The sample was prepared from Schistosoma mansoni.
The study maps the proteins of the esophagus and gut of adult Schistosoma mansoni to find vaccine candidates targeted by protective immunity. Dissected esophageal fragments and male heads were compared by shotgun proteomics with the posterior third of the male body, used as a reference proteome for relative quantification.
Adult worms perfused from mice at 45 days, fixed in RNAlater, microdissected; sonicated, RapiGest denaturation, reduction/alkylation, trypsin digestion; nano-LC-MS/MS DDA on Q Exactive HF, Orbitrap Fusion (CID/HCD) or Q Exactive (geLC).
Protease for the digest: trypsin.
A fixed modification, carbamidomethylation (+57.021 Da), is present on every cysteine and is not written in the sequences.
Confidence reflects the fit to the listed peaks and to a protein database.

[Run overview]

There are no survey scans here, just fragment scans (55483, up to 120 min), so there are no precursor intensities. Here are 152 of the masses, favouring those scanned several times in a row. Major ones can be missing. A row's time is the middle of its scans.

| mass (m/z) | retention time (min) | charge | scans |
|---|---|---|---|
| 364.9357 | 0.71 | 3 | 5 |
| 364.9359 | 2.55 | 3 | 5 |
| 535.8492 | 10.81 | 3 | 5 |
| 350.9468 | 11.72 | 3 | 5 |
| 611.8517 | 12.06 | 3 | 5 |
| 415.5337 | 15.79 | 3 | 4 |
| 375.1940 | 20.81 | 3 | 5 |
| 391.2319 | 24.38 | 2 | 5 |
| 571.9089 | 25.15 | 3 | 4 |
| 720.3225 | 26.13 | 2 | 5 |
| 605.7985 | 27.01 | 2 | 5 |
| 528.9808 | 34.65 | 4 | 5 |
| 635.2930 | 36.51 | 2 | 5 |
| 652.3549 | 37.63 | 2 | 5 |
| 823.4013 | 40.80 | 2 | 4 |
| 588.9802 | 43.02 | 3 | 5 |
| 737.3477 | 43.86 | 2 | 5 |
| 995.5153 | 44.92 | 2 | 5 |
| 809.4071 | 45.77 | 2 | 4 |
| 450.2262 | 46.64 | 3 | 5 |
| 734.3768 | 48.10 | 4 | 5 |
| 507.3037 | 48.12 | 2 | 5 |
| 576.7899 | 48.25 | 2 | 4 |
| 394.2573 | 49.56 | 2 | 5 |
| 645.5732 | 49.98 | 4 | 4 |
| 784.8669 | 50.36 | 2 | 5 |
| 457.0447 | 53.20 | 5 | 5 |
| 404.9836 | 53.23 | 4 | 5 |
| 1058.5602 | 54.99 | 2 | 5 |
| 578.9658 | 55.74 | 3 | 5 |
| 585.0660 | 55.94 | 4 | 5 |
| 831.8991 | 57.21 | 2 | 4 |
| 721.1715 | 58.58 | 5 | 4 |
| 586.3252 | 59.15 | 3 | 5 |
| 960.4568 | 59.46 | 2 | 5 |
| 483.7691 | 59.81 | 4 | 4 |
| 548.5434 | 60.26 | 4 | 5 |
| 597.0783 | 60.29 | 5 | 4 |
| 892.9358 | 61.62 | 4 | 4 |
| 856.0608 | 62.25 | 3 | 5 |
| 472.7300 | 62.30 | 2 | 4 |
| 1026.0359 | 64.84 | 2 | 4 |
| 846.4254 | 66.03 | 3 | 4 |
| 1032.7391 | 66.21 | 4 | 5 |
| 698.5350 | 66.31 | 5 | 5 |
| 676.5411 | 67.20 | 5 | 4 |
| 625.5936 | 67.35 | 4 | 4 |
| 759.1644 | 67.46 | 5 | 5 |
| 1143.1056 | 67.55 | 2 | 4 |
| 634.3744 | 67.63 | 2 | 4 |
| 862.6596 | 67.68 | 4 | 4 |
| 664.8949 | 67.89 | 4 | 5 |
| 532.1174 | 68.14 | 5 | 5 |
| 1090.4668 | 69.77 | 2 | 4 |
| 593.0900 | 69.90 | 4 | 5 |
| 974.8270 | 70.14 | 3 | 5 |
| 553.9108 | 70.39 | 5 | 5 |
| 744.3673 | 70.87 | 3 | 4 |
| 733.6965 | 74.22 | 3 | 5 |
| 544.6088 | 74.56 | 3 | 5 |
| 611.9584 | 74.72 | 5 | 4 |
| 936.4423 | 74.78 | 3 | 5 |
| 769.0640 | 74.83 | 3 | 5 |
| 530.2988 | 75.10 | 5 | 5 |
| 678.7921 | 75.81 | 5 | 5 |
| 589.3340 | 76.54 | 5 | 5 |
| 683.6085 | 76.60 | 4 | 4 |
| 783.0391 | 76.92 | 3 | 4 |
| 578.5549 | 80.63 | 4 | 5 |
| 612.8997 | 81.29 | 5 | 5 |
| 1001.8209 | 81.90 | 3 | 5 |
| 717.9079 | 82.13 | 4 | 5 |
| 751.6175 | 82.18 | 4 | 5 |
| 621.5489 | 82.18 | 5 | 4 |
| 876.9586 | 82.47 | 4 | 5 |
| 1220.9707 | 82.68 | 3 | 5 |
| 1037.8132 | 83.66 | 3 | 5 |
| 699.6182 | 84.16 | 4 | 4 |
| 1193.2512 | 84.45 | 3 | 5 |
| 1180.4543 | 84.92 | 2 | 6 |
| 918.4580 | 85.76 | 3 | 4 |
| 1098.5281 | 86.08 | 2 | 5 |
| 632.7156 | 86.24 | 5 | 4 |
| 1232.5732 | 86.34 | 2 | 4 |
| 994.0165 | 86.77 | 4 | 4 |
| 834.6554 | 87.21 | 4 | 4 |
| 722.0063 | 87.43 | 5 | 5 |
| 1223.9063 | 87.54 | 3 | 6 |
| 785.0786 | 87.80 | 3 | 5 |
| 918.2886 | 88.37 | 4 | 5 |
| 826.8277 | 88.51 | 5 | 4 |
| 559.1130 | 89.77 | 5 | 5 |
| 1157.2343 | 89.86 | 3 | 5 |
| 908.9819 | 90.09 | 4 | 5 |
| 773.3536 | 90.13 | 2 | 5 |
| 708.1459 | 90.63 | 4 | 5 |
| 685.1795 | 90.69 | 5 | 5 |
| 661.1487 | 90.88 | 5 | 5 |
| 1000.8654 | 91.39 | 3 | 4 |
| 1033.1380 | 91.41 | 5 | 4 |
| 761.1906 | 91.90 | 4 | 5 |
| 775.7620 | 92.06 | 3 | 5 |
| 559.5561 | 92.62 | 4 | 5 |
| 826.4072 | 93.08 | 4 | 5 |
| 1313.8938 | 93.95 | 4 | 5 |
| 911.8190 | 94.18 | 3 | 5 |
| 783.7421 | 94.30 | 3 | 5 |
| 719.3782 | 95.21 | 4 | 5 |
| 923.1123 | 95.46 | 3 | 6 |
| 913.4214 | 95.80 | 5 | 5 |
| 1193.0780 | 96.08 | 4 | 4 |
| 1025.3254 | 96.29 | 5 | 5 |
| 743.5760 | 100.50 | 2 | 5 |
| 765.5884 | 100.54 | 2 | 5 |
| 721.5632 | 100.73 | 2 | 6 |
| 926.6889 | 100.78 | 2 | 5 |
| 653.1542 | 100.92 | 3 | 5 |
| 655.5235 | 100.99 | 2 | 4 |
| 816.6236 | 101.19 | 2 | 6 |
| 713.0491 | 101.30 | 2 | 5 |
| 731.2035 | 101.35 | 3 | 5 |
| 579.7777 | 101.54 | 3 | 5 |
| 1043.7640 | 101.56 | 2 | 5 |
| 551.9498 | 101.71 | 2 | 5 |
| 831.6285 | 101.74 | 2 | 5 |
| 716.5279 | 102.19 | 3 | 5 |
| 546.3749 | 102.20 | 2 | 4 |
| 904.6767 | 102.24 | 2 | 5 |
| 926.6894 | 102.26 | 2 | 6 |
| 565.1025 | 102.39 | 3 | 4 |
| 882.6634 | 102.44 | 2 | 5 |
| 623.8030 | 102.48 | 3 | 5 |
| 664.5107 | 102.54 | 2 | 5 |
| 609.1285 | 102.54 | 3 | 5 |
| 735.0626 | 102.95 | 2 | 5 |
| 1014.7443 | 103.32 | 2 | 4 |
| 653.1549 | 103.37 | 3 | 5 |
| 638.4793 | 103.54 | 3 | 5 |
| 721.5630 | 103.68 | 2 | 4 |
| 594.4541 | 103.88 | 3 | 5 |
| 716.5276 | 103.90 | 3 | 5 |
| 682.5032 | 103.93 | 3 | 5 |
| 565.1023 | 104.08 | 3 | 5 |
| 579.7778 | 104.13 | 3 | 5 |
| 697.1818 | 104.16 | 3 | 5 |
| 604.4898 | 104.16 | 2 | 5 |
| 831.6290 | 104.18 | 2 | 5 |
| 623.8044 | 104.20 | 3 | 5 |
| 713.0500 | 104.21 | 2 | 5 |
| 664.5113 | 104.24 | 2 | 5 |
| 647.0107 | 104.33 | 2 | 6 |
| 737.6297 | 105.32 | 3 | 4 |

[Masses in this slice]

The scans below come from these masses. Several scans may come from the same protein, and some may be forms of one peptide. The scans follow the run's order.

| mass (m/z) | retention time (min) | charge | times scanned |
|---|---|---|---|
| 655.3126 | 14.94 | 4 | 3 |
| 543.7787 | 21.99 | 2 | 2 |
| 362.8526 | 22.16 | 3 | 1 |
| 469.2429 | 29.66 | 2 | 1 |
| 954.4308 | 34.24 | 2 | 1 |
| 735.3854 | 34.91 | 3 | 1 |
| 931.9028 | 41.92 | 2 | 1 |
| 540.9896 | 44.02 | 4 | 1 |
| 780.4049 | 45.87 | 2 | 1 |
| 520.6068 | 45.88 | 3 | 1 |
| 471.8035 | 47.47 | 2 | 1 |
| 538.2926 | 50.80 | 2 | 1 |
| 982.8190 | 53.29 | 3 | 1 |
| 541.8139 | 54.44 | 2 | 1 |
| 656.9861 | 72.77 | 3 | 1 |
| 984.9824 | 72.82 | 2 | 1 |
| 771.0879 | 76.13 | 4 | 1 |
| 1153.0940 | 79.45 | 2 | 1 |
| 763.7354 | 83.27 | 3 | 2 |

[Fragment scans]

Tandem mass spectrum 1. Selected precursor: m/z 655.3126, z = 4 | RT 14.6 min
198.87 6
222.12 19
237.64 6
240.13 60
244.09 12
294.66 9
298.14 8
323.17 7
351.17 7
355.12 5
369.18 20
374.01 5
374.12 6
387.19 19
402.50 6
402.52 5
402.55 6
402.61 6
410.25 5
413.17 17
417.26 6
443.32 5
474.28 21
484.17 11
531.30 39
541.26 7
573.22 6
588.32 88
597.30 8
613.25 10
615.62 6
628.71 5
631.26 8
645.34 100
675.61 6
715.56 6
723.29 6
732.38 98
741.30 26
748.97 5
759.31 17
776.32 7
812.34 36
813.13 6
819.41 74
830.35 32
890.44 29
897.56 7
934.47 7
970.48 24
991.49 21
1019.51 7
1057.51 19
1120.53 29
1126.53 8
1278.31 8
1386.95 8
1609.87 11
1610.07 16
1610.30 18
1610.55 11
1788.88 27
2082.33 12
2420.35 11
Peak labels: 474.28 (b4), 237.64 (b4^2), 531.30 (b5), 732.38 (b7), 597.30 (y10-H2O^2)
Peptide: GRLFGSNMNIADMPCSVHLLDDR (prob. 60%)
Source protein: FERM domain-containing protein (A0A3Q0KKE6), if the peptide is right

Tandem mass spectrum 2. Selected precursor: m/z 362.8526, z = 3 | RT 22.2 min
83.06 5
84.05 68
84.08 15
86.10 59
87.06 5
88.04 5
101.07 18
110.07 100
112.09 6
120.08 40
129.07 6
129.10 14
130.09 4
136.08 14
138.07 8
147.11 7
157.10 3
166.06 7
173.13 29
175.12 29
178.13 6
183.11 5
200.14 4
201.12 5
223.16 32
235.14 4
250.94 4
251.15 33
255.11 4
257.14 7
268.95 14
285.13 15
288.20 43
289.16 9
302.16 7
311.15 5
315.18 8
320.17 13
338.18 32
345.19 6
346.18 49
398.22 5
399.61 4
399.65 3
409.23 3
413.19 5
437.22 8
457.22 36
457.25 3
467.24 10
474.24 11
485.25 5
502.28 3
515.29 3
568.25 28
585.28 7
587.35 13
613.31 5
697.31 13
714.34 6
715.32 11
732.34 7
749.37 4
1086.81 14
Peak labels: 175.12 (y1), 289.16 (y2), 346.18 (y3), 474.24 (y4), 749.37 (y6), 201.12 (b2), 338.18 (b3), 485.25 (b4), 613.31 (b5), 457.22 (y4-NH3), 585.28 (y5-NH3), 732.34 (y6-NH3), 183.11 (b2-H2O), 320.17 (b3-H2O), 467.24 (b4-H2O), 173.13 (a2), 457.25 (a4), 223.16 (int(LH-CO)), 251.15 (int(LH)), 257.14 (int(HF-CO)), 285.13 (int(HF)), 398.22 (int(LHF)), 413.19 (int(HFQ)), 84.05 (imm. Q-NH3), 86.10 (imm. L/I), 87.06 (imm. N), 101.07 (imm. Q), 110.07 (imm. H), 112.09 (imm. R-NH3), 120.08 (imm. F)
Peptide: SLHFQQGNR (prob. 99%)
Source protein: Signal recognition particle subunit SRP68 (G4VPU6)

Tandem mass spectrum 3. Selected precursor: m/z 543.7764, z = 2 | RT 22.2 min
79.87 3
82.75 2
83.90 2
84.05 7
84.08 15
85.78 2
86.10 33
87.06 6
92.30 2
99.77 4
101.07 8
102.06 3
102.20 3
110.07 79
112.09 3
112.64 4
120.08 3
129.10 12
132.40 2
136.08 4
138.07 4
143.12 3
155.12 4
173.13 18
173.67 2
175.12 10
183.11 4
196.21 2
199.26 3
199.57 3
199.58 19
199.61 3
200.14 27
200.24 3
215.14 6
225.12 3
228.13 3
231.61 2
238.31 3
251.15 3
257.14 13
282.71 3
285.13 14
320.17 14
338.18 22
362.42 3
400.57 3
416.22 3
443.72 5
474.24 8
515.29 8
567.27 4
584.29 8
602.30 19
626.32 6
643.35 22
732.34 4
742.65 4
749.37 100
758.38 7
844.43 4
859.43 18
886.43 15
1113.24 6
The same neutral mass as scan 2, at another charge and at about the same time. Recurring here: that scan's b3, y1, y4 and y6.
Peak labels: 175.12 (y1), 474.24 (y4), 602.30 (y5), 749.37 (y6), 886.43 (y7), 443.72 (y7^2), 338.18 (b3), 732.34 (y6-NH3), 183.11 (b2-H2O), 320.17 (b3-H2O), 173.13 (a2), 251.15 (int(LH)), 257.14 (int(HF-CO)), 285.13 (int(HF)), 84.05 (imm. Q-NH3), 86.10 (imm. L/I), 87.06 (imm. N), 101.07 (imm. Q), 110.07 (imm. H), 112.09 (imm. R-NH3), 120.08 (imm. F)
Peptide: SLHFQQGNR (prob. 99%)
Source protein: Signal recognition particle subunit SRP68 (G4VPU6)

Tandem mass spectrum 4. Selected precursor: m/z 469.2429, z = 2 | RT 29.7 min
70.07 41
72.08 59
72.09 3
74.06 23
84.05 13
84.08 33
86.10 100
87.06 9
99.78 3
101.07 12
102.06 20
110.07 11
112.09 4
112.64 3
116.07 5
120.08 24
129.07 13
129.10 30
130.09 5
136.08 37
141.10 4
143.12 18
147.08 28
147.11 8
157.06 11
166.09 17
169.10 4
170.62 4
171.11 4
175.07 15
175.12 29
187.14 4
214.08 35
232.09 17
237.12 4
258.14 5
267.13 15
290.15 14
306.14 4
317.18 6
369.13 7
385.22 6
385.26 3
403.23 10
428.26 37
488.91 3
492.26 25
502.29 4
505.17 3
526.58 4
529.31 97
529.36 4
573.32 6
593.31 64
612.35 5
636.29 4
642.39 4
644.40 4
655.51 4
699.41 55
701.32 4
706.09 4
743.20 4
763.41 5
Peak labels: 175.12 (y1), 492.26 (y4), 593.31 (y5), 763.41 (y7), 175.07 (b2), 232.09 (b3), 428.26 (y4-CH4SO), 529.31 (y5-CH4SO), 699.41 (y7-CH4SO), 157.06 (b2-H2O), 214.08 (b3-H2O), 147.08 (a2), 258.14 (int(SGL)), 74.06 (imm. T), 86.10 (imm. L/I), 112.09 (imm. R-NH3)
Peptide: SSGLTGLM[Oxidation]R (prob. 99%)
Source protein: Signal recognition particle subunit SRP68 (G4VPU6)

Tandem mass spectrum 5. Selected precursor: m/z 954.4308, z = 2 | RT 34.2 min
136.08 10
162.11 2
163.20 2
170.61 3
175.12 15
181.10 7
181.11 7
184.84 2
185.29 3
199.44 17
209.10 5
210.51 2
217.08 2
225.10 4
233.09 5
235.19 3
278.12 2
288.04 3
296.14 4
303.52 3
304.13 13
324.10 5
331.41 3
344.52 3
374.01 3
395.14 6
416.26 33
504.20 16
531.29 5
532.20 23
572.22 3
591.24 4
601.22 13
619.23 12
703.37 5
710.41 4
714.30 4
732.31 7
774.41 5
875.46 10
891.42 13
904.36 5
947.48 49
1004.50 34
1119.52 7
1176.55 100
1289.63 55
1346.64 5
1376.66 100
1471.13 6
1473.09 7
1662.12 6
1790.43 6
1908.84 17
Peak labels: 175.12 (y1), 416.26 (y3), 531.29 (y4), 703.37 (y6), 774.41 (y7), 875.46 (y8), 1004.50 (y9), 1119.52 (y10), 1176.55 (y11), 1289.63 (y12), 1376.66 (y13), 324.10 (b2), 395.14 (b3), 532.20 (b4), 619.23 (b5), 732.31 (b6), 904.36 (b8), 601.22 (b5-H2O), 714.30 (b6-H2O), 504.20 (a4), 591.24 (a5), 181.11 (int(AH-CO)), 209.10 (int(AH)), 217.08 (int(TD)), 225.10 (int(HS)), 278.12 (int(AHS-H2O)), 296.14 (int(AHS)), 136.08 (imm. Y)
Peptide: YCAHSIGDETAATDLQR (prob. 99%)
Source protein: Signal recognition particle subunit SRP68 (G4VPU6)

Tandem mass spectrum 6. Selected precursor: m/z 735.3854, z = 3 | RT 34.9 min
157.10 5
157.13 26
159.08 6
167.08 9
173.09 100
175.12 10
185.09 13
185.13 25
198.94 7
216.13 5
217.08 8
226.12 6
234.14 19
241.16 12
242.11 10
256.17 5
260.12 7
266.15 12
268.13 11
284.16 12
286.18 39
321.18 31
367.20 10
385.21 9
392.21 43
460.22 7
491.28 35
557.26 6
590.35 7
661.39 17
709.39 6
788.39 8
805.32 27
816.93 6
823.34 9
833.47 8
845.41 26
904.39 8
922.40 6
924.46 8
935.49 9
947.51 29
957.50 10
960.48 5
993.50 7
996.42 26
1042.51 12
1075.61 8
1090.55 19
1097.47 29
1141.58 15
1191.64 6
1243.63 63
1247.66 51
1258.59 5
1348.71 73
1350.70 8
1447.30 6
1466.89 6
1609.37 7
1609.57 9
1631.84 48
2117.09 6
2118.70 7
Peak labels: 234.14 (y2), 321.18 (y3), 392.21 (y4), 491.28 (y5), 590.35 (y6), 661.39 (y7), 833.47 (y9), 947.51 (y10), 1075.61 (y11), 1247.66 (y13), 1348.71 (y14), 1631.84 (y17), 924.46 (y19^2), 173.09 (b2), 286.18 (b3), 957.50 (b10), 216.13 (y2-H2O), 157.10 (int(PS-CO)), 157.13 (int(AI-CO)), 159.08 (int(AS)), 167.08 (int(PS-H2O)), 185.09 (int(PS)), 185.13 (int(AI)), 217.08 (int(SE)), 256.17 (int(AIA)), 266.15 (int(PSV-H2O)), 284.16 (int(PSV)), 385.21 (int(PSVT)), 557.26 (int(PSVTGD))
Peptide: TAIASEPSVTGDKNTAAVVASSK (prob. 99%)
Source protein: Signal recognition particle subunit SRP68 (G4VPU6)

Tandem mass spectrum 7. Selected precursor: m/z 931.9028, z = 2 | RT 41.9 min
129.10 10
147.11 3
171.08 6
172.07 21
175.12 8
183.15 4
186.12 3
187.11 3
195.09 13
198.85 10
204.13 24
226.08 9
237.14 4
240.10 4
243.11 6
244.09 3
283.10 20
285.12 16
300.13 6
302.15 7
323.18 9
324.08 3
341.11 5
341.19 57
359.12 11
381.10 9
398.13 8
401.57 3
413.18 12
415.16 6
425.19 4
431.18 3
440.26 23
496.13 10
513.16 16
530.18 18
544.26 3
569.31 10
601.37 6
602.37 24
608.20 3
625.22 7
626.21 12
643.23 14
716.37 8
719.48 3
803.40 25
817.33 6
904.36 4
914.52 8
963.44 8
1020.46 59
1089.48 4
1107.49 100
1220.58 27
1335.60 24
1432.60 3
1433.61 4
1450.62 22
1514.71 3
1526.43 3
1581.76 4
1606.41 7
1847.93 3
Peak labels: 147.11 (y1), 204.13 (y2), 341.19 (y3), 440.26 (y4), 569.31 (y5), 716.37 (y6), 803.40 (y7), 963.44 (y8), 1020.46 (y9), 1107.49 (y10), 1220.58 (y11), 1335.60 (y12), 1450.62 (y13), 171.08 (b2), 285.12 (b3), 413.18 (b4), 643.23 (b6), 129.10 (y1-H2O), 186.12 (y2-H2O), 187.11 (y2-NH3), 323.18 (y3-H2O), 1089.48 (y10-H2O), 1433.61 (y13-NH3), 625.22 (b6-H2O), 626.21 (b6-NH3), 172.07 (int(GN)), 195.09 (int(HG)), 237.14 (int(VH)), 243.11 (int(NQ)), 244.09 (int(QD)), 300.13 (int(GNQ)), 359.12 (int(QDD)), 415.16 (int(GNQD)), 431.18 (int(DDLS))
Peptide: [Acetyl]-AGNQDDLSGCSFEVHGK (prob. 99%)
Source protein: acylphosphatase (A0A5K4F8I2)

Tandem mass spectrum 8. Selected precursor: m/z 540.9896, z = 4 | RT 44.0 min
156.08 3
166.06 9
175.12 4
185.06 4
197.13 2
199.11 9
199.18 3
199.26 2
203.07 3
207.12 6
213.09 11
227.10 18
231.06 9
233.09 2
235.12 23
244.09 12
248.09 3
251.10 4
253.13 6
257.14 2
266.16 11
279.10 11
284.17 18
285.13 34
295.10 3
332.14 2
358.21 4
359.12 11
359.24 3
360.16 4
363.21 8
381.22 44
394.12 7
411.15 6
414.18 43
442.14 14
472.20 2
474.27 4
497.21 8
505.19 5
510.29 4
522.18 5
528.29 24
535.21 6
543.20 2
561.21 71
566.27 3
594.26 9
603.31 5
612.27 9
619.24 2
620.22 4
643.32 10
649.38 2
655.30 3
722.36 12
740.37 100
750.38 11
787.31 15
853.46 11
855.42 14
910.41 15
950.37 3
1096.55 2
Peak labels: 284.17 (y2), 381.22 (y3), 528.29 (y4), 643.32 (y5), 740.37 (y6), 853.46 (y7), 1096.55 (y9), 285.13 (b2), 414.18 (b3), 561.21 (b4), 787.31 (b6), 950.37 (b7), 266.16 (y2-H2O), 363.21 (y3-H2O), 510.29 (y4-H2O), 722.36 (y6-H2O), 497.21 (b4-CH4SO), 543.20 (b4-H2O), 594.26 (b5-CH4SO), 257.14 (a2), 199.11 (int(PE-CO)), 203.07 (int(DD-CO)), 207.12 (int(PH-CO)), 213.09 (int(PD)), 227.10 (int(PE)), 231.06 (int(DD)), 235.12 (int(PH)), 244.09 (int(DQ)), 251.10 (int(YD-CO)), 279.10 (int(YD)), 359.12 (int(DDQ)), 360.16 (int(PDF)), 394.12 (int(YDD)), 472.20 (int(DDQL)), 505.19 (int(PEYD)), 522.18 (int(YDDQ)), 620.22 (int(PEYDD))
Peptide: FHEM[Oxidation]PEYDDQLPDFPHK (prob. 99%)
Source protein: MEG-4 (10.3) family (C4QKE8)
Looks chimeric with: AVCFEDIAR, charge 2, m/z 540.76; its peaks: 175.12 (y1), 359.24 (y3), 474.27 (y4), 603.31 (y5), 750.38 (y6), 910.41 (y7)

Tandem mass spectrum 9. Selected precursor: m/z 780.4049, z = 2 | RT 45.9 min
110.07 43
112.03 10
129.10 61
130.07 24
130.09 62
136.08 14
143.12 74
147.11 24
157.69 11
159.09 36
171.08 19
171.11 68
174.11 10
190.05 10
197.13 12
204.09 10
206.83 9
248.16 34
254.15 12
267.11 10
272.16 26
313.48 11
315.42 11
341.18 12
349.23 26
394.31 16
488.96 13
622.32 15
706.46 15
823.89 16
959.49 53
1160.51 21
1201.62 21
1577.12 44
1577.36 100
Peak labels: 147.11 (y1), 248.16 (y2), 622.32 (y5), 959.49 (y8), 1201.62 (y10), 171.11 (b2), 272.16 (b3), 129.10 (y1-H2O), 130.09 (y1-NH3), 254.15 (b3-H2O), 341.18 (b4-H2O), 143.12 (a2), 267.11 (int(EH)), 110.07 (imm. H), 159.09 (imm. W)
Peptide: AVTSLEHSISTWTK (prob. 99%)
Source protein: Signal recognition particle subunit SRP68 (G4VPU6)

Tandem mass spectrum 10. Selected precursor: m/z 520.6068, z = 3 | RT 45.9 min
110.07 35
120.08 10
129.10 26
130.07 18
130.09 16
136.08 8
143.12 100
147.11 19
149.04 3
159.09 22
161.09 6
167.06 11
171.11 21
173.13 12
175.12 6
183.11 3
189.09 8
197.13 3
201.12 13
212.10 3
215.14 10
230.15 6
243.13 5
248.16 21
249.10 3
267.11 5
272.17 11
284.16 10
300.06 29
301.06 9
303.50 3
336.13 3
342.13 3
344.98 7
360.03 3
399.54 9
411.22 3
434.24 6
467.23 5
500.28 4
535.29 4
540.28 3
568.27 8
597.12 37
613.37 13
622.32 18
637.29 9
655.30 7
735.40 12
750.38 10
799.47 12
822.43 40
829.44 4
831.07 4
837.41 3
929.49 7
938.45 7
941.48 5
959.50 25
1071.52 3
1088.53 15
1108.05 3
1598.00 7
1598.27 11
Same neutral mass as scan 9, in a different charge state and at about the same time. The peaks in common include scan 9's b2, y1, y2, y5 and y8.
Peak labels: 147.11 (y1), 248.16 (y2), 434.24 (y3), 535.29 (y4), 622.32 (y5), 735.40 (y6), 822.43 (y7), 959.50 (y8), 1088.53 (y9), 171.11 (b2), 129.10 (y1-H2O), 130.09 (y1-NH3), 230.15 (y2-H2O), 941.48 (y8-H2O), 1071.52 (y9-NH3), 143.12 (a2), 161.09 (int(TS-CO)), 173.13 (int(VT-CO)), 183.11 (int(VT-H2O)), 189.09 (int(TS)), 201.12 (int(VT)), 215.14 (int(LE-CO)), 243.13 (int(LE)), 249.10 (int(EH-H2O)), 267.11 (int(EH)), 467.23 (int(SLEH)), 110.07 (imm. H), 159.09 (imm. W)
Peptide: AVTSLEHSISTWTK (prob. 99%)
Source protein: Signal recognition particle subunit SRP68 (G4VPU6)

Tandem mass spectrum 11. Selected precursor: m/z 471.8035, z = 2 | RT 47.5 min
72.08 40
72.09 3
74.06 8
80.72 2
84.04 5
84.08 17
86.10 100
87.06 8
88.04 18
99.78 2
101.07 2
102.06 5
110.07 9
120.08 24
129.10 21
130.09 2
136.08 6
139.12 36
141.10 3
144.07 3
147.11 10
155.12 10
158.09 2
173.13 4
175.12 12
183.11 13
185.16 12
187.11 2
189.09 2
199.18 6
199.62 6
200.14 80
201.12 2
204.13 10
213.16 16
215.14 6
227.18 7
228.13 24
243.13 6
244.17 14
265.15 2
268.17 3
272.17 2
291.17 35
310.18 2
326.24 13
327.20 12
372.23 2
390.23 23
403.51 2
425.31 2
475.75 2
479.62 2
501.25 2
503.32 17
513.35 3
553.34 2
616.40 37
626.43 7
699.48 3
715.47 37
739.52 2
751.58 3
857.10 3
Peak labels: 147.11 (y1), 204.13 (y2), 291.17 (y3), 390.23 (y4), 503.32 (y5), 616.40 (y6), 715.47 (y7), 228.13 (b2), 327.20 (b3), 129.10 (y1-H2O), 130.09 (y1-NH3), 187.11 (y2-NH3), 372.23 (y4-H2O), 310.18 (b3-NH3), 87.06 (a1), 200.14 (a2), 185.16 (int(LV-CO)), 199.18 (int(LI-CO)), 213.16 (int(LV)), 227.18 (int(LI)), 326.24 (int(LVL)), 425.31 (int(VLIV)), 72.08 (imm. V), 84.08 (imm. K-NH3), 86.10 (imm. L/I)
Peptide: NLVLIVSGK (prob. 99%)
Source protein: FERM domain-containing protein (A0A3Q0KKE6)

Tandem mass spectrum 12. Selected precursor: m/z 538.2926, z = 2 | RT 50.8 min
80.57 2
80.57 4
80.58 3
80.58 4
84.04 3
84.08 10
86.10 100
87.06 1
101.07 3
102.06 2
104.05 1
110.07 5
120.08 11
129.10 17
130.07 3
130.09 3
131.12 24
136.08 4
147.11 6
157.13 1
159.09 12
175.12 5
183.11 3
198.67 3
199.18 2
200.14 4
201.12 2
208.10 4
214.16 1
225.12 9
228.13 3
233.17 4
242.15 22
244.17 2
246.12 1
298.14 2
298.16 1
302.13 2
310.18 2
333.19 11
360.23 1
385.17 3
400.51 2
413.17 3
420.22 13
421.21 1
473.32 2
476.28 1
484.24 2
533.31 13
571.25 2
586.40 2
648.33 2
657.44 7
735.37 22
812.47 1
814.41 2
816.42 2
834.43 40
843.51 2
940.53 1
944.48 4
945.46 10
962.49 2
Peak labels: 147.11 (y1), 333.19 (y2), 420.22 (y3), 533.31 (y4), 648.33 (y5), 735.37 (y6), 834.43 (y7), 962.49 (y8), 242.15 (b2), 129.10 (y1-H2O), 130.09 (y1-NH3), 816.42 (y7-H2O), 944.48 (y8-H2O), 945.46 (y8-NH3), 225.12 (b2-NH3), 214.16 (a2), 183.11 (int(LS-H2O)), 200.14 (int(QV-CO)), 201.12 (int(LS)), 228.13 (int(QV)), 302.13 (int(VSD)), 84.04 (imm. Q-NH3), 84.08 (imm. K-NH3), 86.10 (imm. L/I), 101.07 (imm. Q), 159.09 (imm. W)
Peptide: LQVSDLSWK (prob. 99%)
Source protein: FERM domain-containing protein (A0A3Q0KKE6)

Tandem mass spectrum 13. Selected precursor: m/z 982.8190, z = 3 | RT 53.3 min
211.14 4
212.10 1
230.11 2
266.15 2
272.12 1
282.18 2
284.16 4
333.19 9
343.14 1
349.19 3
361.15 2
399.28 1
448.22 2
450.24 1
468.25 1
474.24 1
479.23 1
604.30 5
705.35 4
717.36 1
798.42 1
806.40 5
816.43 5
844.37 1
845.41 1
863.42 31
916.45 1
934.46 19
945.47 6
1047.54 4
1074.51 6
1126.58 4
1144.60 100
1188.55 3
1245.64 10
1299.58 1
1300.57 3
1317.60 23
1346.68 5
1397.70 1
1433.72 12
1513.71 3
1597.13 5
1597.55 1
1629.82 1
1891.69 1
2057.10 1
Peak labels: 333.19 (y3), 448.22 (y4), 604.30 (y6), 705.35 (y7), 806.40 (y8), 863.42 (y9), 934.46 (y10), 1047.54 (y11), 1144.60 (y12), 1245.64 (y13), 1346.68 (y14), 1433.72 (y15), 230.11 (b3), 361.15 (b4), 474.24 (b5), 717.36 (b7), 816.43 (b8), 945.47 (b9), 1074.51 (b10), 1188.55 (b11), 1317.60 (b12), 1513.71 (b14), 845.41 (y9-H2O), 916.45 (y10-H2O), 1126.58 (y12-H2O), 212.10 (b3-H2O), 343.14 (b4-H2O), 798.42 (b8-H2O), 1299.58 (b12-H2O), 1300.57 (b12-NH3), 211.14 (int(PL)), 266.15 (int(PVS-H2O)), 272.12 (int(GVD)), 282.18 (int(PLA)), 284.16 (int(PVS))
Peptide: AASMLDKVEENEPVSTTPLAGTTGVDASR (prob. 99%)
Source protein: Signal recognition particle subunit SRP68 (G4VPU6)

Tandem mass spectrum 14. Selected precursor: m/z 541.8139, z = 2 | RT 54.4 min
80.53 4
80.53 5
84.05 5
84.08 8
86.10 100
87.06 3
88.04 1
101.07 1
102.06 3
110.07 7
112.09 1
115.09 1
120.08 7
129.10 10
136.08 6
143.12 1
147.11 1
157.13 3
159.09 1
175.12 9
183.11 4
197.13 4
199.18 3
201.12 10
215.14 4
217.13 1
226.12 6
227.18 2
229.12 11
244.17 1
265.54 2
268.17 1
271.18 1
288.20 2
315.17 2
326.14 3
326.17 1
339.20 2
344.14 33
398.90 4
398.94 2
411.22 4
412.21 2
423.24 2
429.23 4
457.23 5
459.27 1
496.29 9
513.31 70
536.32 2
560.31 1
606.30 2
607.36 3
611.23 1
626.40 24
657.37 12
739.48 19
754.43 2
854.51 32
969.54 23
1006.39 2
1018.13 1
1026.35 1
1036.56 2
Peak labels: 175.12 (y1), 288.20 (y2), 513.31 (y4), 626.40 (y5), 739.48 (y6), 854.51 (y7), 969.54 (y8), 229.12 (b2), 344.14 (b3), 457.23 (b4), 271.18 (y2-NH3), 496.29 (y4-NH3), 326.14 (b3-H2O), 201.12 (a2), 429.23 (a4), 199.18 (int(LL-CO)), 226.12 (int(PQ)), 227.18 (int(LL)), 339.20 (int(LPQ)), 84.05 (imm. Q-NH3), 86.10 (imm. L/I), 88.04 (imm. D), 101.07 (imm. Q), 112.09 (imm. R-NH3)
Peptide: IDDLLPQIR (prob. 99%)
Source protein: Signal recognition particle subunit SRP68 (G4VPU6)

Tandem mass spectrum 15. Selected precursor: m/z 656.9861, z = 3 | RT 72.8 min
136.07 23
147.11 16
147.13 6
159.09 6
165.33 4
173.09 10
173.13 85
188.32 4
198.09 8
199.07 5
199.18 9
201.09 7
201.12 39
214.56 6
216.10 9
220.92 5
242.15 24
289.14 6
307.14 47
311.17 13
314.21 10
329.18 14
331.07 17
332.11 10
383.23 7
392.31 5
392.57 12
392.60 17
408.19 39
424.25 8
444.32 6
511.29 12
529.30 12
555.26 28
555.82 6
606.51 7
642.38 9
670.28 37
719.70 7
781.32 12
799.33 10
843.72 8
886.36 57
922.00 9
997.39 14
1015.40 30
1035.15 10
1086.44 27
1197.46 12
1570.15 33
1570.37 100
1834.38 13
Peak labels: 147.11 (y1), 307.14 (y2), 408.19 (y3), 555.26 (y4), 670.28 (y5), 799.33 (y6), 886.36 (y7), 1015.40 (y8), 1086.44 (y9), 201.12 (b2), 329.18 (b3), 529.30 (b5), 642.38 (b6), 781.32 (y6-H2O), 997.39 (y8-H2O), 1197.46 (y10-NH3), 311.17 (b3-H2O), 511.29 (b5-H2O), 173.13 (a2), 173.09 (int(AE-CO)), 198.09 (int(QS-H2O)), 201.09 (int(AE)), 216.10 (int(QS)), 242.15 (int(LQ)), 314.21 (int(SLI)), 332.11 (int(SED))
Peptide: SLQSLILQAESEDFTCK (prob. 90%)
Source protein: Signal recognition particle subunit SRP68 (G4VPU6)

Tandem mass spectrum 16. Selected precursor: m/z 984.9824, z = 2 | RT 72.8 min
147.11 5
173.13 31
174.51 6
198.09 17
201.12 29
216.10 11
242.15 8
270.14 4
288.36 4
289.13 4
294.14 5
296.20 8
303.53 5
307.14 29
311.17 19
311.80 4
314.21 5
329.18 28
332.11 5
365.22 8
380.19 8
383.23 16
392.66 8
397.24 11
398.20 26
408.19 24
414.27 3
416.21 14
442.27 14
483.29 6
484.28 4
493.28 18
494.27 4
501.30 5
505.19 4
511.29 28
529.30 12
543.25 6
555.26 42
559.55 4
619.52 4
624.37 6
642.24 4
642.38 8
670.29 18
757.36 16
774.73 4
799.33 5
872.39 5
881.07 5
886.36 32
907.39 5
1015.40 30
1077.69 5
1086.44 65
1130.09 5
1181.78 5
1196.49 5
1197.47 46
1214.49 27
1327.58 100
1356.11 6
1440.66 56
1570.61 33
The same neutral mass as scan 15, at another charge and at about the same time. The peaks in common include scan 15's y2, y3, y4, y5, y6, y7, y8 and y9.
Peak labels: 147.11 (y1), 307.14 (y2), 408.19 (y3), 555.26 (y4), 670.29 (y5), 799.33 (y6), 886.36 (y7), 1015.40 (y8), 1086.44 (y9), 1214.49 (y10), 1327.58 (y11), 1440.66 (y12), 201.12 (b2), 329.18 (b3), 416.21 (b4), 529.30 (b5), 642.38 (b6), 289.13 (y2-H2O), 1196.49 (y10-H2O), 1197.47 (y10-NH3), 311.17 (b3-H2O), 398.20 (b4-H2O), 511.29 (b5-H2O), 624.37 (b6-H2O), 173.13 (a2), 501.30 (a5), 198.09 (int(QS-H2O)), 216.10 (int(QS)), 242.15 (int(LQ)), 296.20 (int(SLI-H2O)), 314.21 (int(SLI)), 332.11 (int(SED)), 442.27 (int(LQSL))
Peptide: SLQSLILQAESEDFTCK (prob. 99%)
Source protein: Signal recognition particle subunit SRP68 (G4VPU6)

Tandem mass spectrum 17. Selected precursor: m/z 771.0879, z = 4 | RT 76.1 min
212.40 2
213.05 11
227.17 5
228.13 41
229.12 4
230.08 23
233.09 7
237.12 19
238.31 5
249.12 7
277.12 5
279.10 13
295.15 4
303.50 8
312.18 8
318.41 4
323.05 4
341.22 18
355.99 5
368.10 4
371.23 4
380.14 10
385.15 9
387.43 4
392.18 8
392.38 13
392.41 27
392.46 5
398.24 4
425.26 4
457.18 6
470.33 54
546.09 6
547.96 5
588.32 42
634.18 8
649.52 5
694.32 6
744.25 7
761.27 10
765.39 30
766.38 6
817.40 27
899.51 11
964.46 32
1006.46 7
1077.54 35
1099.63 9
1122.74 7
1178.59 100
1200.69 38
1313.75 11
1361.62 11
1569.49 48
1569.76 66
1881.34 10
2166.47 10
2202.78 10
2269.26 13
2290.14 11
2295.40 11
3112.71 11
Peak labels: 312.18 (y2), 425.26 (y3), 588.32 (y4), 817.40 (y6), 964.46 (y7), 1077.54 (y8), 1178.59 (y9), 230.08 (b2), 295.15 (y2-NH3), 213.05 (b2-NH3), 761.27 (b7-NH3), 380.14 (int(TYD)), 392.18 (int(YDL)), 457.18 (int(GDFH))
Peptide: DNEGNFTYDLYDGDFHTLFNDYLHR (prob. 90%)
Source protein: Acyl-CoA-binding domain-containing protein 6 (A0A5K4FBL1)

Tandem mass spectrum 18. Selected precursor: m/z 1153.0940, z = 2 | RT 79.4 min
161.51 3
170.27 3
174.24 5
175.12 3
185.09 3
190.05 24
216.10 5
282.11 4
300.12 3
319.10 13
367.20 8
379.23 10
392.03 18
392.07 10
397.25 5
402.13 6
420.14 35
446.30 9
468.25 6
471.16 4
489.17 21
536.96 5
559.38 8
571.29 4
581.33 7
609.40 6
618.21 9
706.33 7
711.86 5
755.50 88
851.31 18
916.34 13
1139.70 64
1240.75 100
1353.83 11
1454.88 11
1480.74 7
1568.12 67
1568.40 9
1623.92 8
Peak labels: 446.30 (y4), 559.38 (y5), 755.50 (y7), 1139.70 (y11), 1240.75 (y12), 1353.83 (y13), 1454.88 (y14), 190.05 (b1), 319.10 (b2), 420.14 (b3), 851.31 (b7), 402.13 (b3-H2O), 489.17 (b4-H2O), 618.21 (b5-H2O), 185.09 (int(PS)), 216.10 (int(NT)), 397.25 (int(SIPV)), 581.33 (int(PSSIPV)), 609.40 (int(PVLSLV))
Peptide: [Acetyl]-M[Oxidation]ETSENTTITPSSIPVLSLVK (prob. 99%)
Source protein: Signal recognition particle subunit SRP68 (G4VPU6)

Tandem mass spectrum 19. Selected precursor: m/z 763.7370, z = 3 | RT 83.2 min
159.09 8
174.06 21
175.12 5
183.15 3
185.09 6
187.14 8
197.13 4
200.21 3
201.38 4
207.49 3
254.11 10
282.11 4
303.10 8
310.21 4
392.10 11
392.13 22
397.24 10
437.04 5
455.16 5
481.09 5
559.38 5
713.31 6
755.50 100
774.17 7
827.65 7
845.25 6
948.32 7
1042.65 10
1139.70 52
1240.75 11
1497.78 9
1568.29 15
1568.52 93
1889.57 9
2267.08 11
Relative to scan 18, this peptide measures about 15.98 Da lighter. The peaks in common include that scan's y5, y7, y11 and y12.
Peak labels: 559.38 (y5), 755.50 (y7), 1042.65 (y10), 1139.70 (y11), 1240.75 (y12), 174.06 (b1), 303.10 (b2), 185.09 (int(PS)), 197.13 (int(PV)), 310.21 (int(IPV)), 397.24 (int(SIPV))
Peptide: [Acetyl]-METSENTTITPSSIPVLSLVK (prob. 90%)
Source protein: Signal recognition particle subunit SRP68 (G4VPU6)

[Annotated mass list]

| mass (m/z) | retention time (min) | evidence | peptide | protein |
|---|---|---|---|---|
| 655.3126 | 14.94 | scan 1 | GRLFGSNMNIADMPCSVHLLDDR (uncertain) | FERM domain-containing protein (A0A3Q0KKE6), if the peptide is right |
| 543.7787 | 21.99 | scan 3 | SLHFQQGNR | Signal recognition particle subunit SRP68 (G4VPU6) |
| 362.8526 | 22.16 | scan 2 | SLHFQQGNR | Signal recognition particle subunit SRP68 (G4VPU6) |
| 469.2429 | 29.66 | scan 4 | SSGLTGLM[Oxidation]R | Signal recognition particle subunit SRP68 (G4VPU6) |
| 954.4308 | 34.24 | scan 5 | YCAHSIGDETAATDLQR | Signal recognition particle subunit SRP68 (G4VPU6) |
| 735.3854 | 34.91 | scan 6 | TAIASEPSVTGDKNTAAVVASSK | Signal recognition particle subunit SRP68 (G4VPU6) |
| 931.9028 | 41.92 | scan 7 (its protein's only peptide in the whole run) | [Acetyl]-AGNQDDLSGCSFEVHGK | acylphosphatase (A0A5K4F8I2) (rests on one peptide) |
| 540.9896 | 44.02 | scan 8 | FHEM[Oxidation]PEYDDQLPDFPHK | MEG-4 (10.3) family (C4QKE8) |
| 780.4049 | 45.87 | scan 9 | AVTSLEHSISTWTK | Signal recognition particle subunit SRP68 (G4VPU6) |
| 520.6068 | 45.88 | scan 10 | AVTSLEHSISTWTK | Signal recognition particle subunit SRP68 (G4VPU6) |
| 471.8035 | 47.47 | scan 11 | NLVLIVSGK | FERM domain-containing protein (A0A3Q0KKE6) |
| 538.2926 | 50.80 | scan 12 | LQVSDLSWK | FERM domain-containing protein (A0A3Q0KKE6) |
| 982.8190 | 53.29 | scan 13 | AASMLDKVEENEPVSTTPLAGTTGVDASR | Signal recognition particle subunit SRP68 (G4VPU6) |
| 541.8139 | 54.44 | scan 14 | IDDLLPQIR | Signal recognition particle subunit SRP68 (G4VPU6) |
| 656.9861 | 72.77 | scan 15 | SLQSLILQAESEDFTCK | Signal recognition particle subunit SRP68 (G4VPU6) |
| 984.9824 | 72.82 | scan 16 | SLQSLILQAESEDFTCK | Signal recognition particle subunit SRP68 (G4VPU6) |
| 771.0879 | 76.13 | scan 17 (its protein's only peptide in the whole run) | DNEGNFTYDLYDGDFHTLFNDYLHR | Acyl-CoA-binding domain-containing protein 6 (A0A5K4FBL1) (rests on one peptide) |
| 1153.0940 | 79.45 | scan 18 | [Acetyl]-M[Oxidation]ETSENTTITPSSIPVLSLVK | Signal recognition particle subunit SRP68 (G4VPU6) |
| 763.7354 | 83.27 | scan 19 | [Acetyl]-METSENTTITPSSIPVLSLVK | Signal recognition particle subunit SRP68 (G4VPU6) |

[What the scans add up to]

- Scans 2, 3, 4, 5, 6, 9, 10, 13, 14, 15, 16, 18 and 19: 9 peptides of Signal recognition particle subunit SRP68 (G4VPU6). These scans cover residues 1-21, 51-59, 192-217, 313-335, 472-485, 502-547 and 617-625 of its 637 residues.
- Scans 11 and 12: 2 peptides of FERM domain-containing protein (A0A3Q0KKE6). These scans cover residues 288-296 and 482-490 of its 511 residues. Scan 1 may belong here too.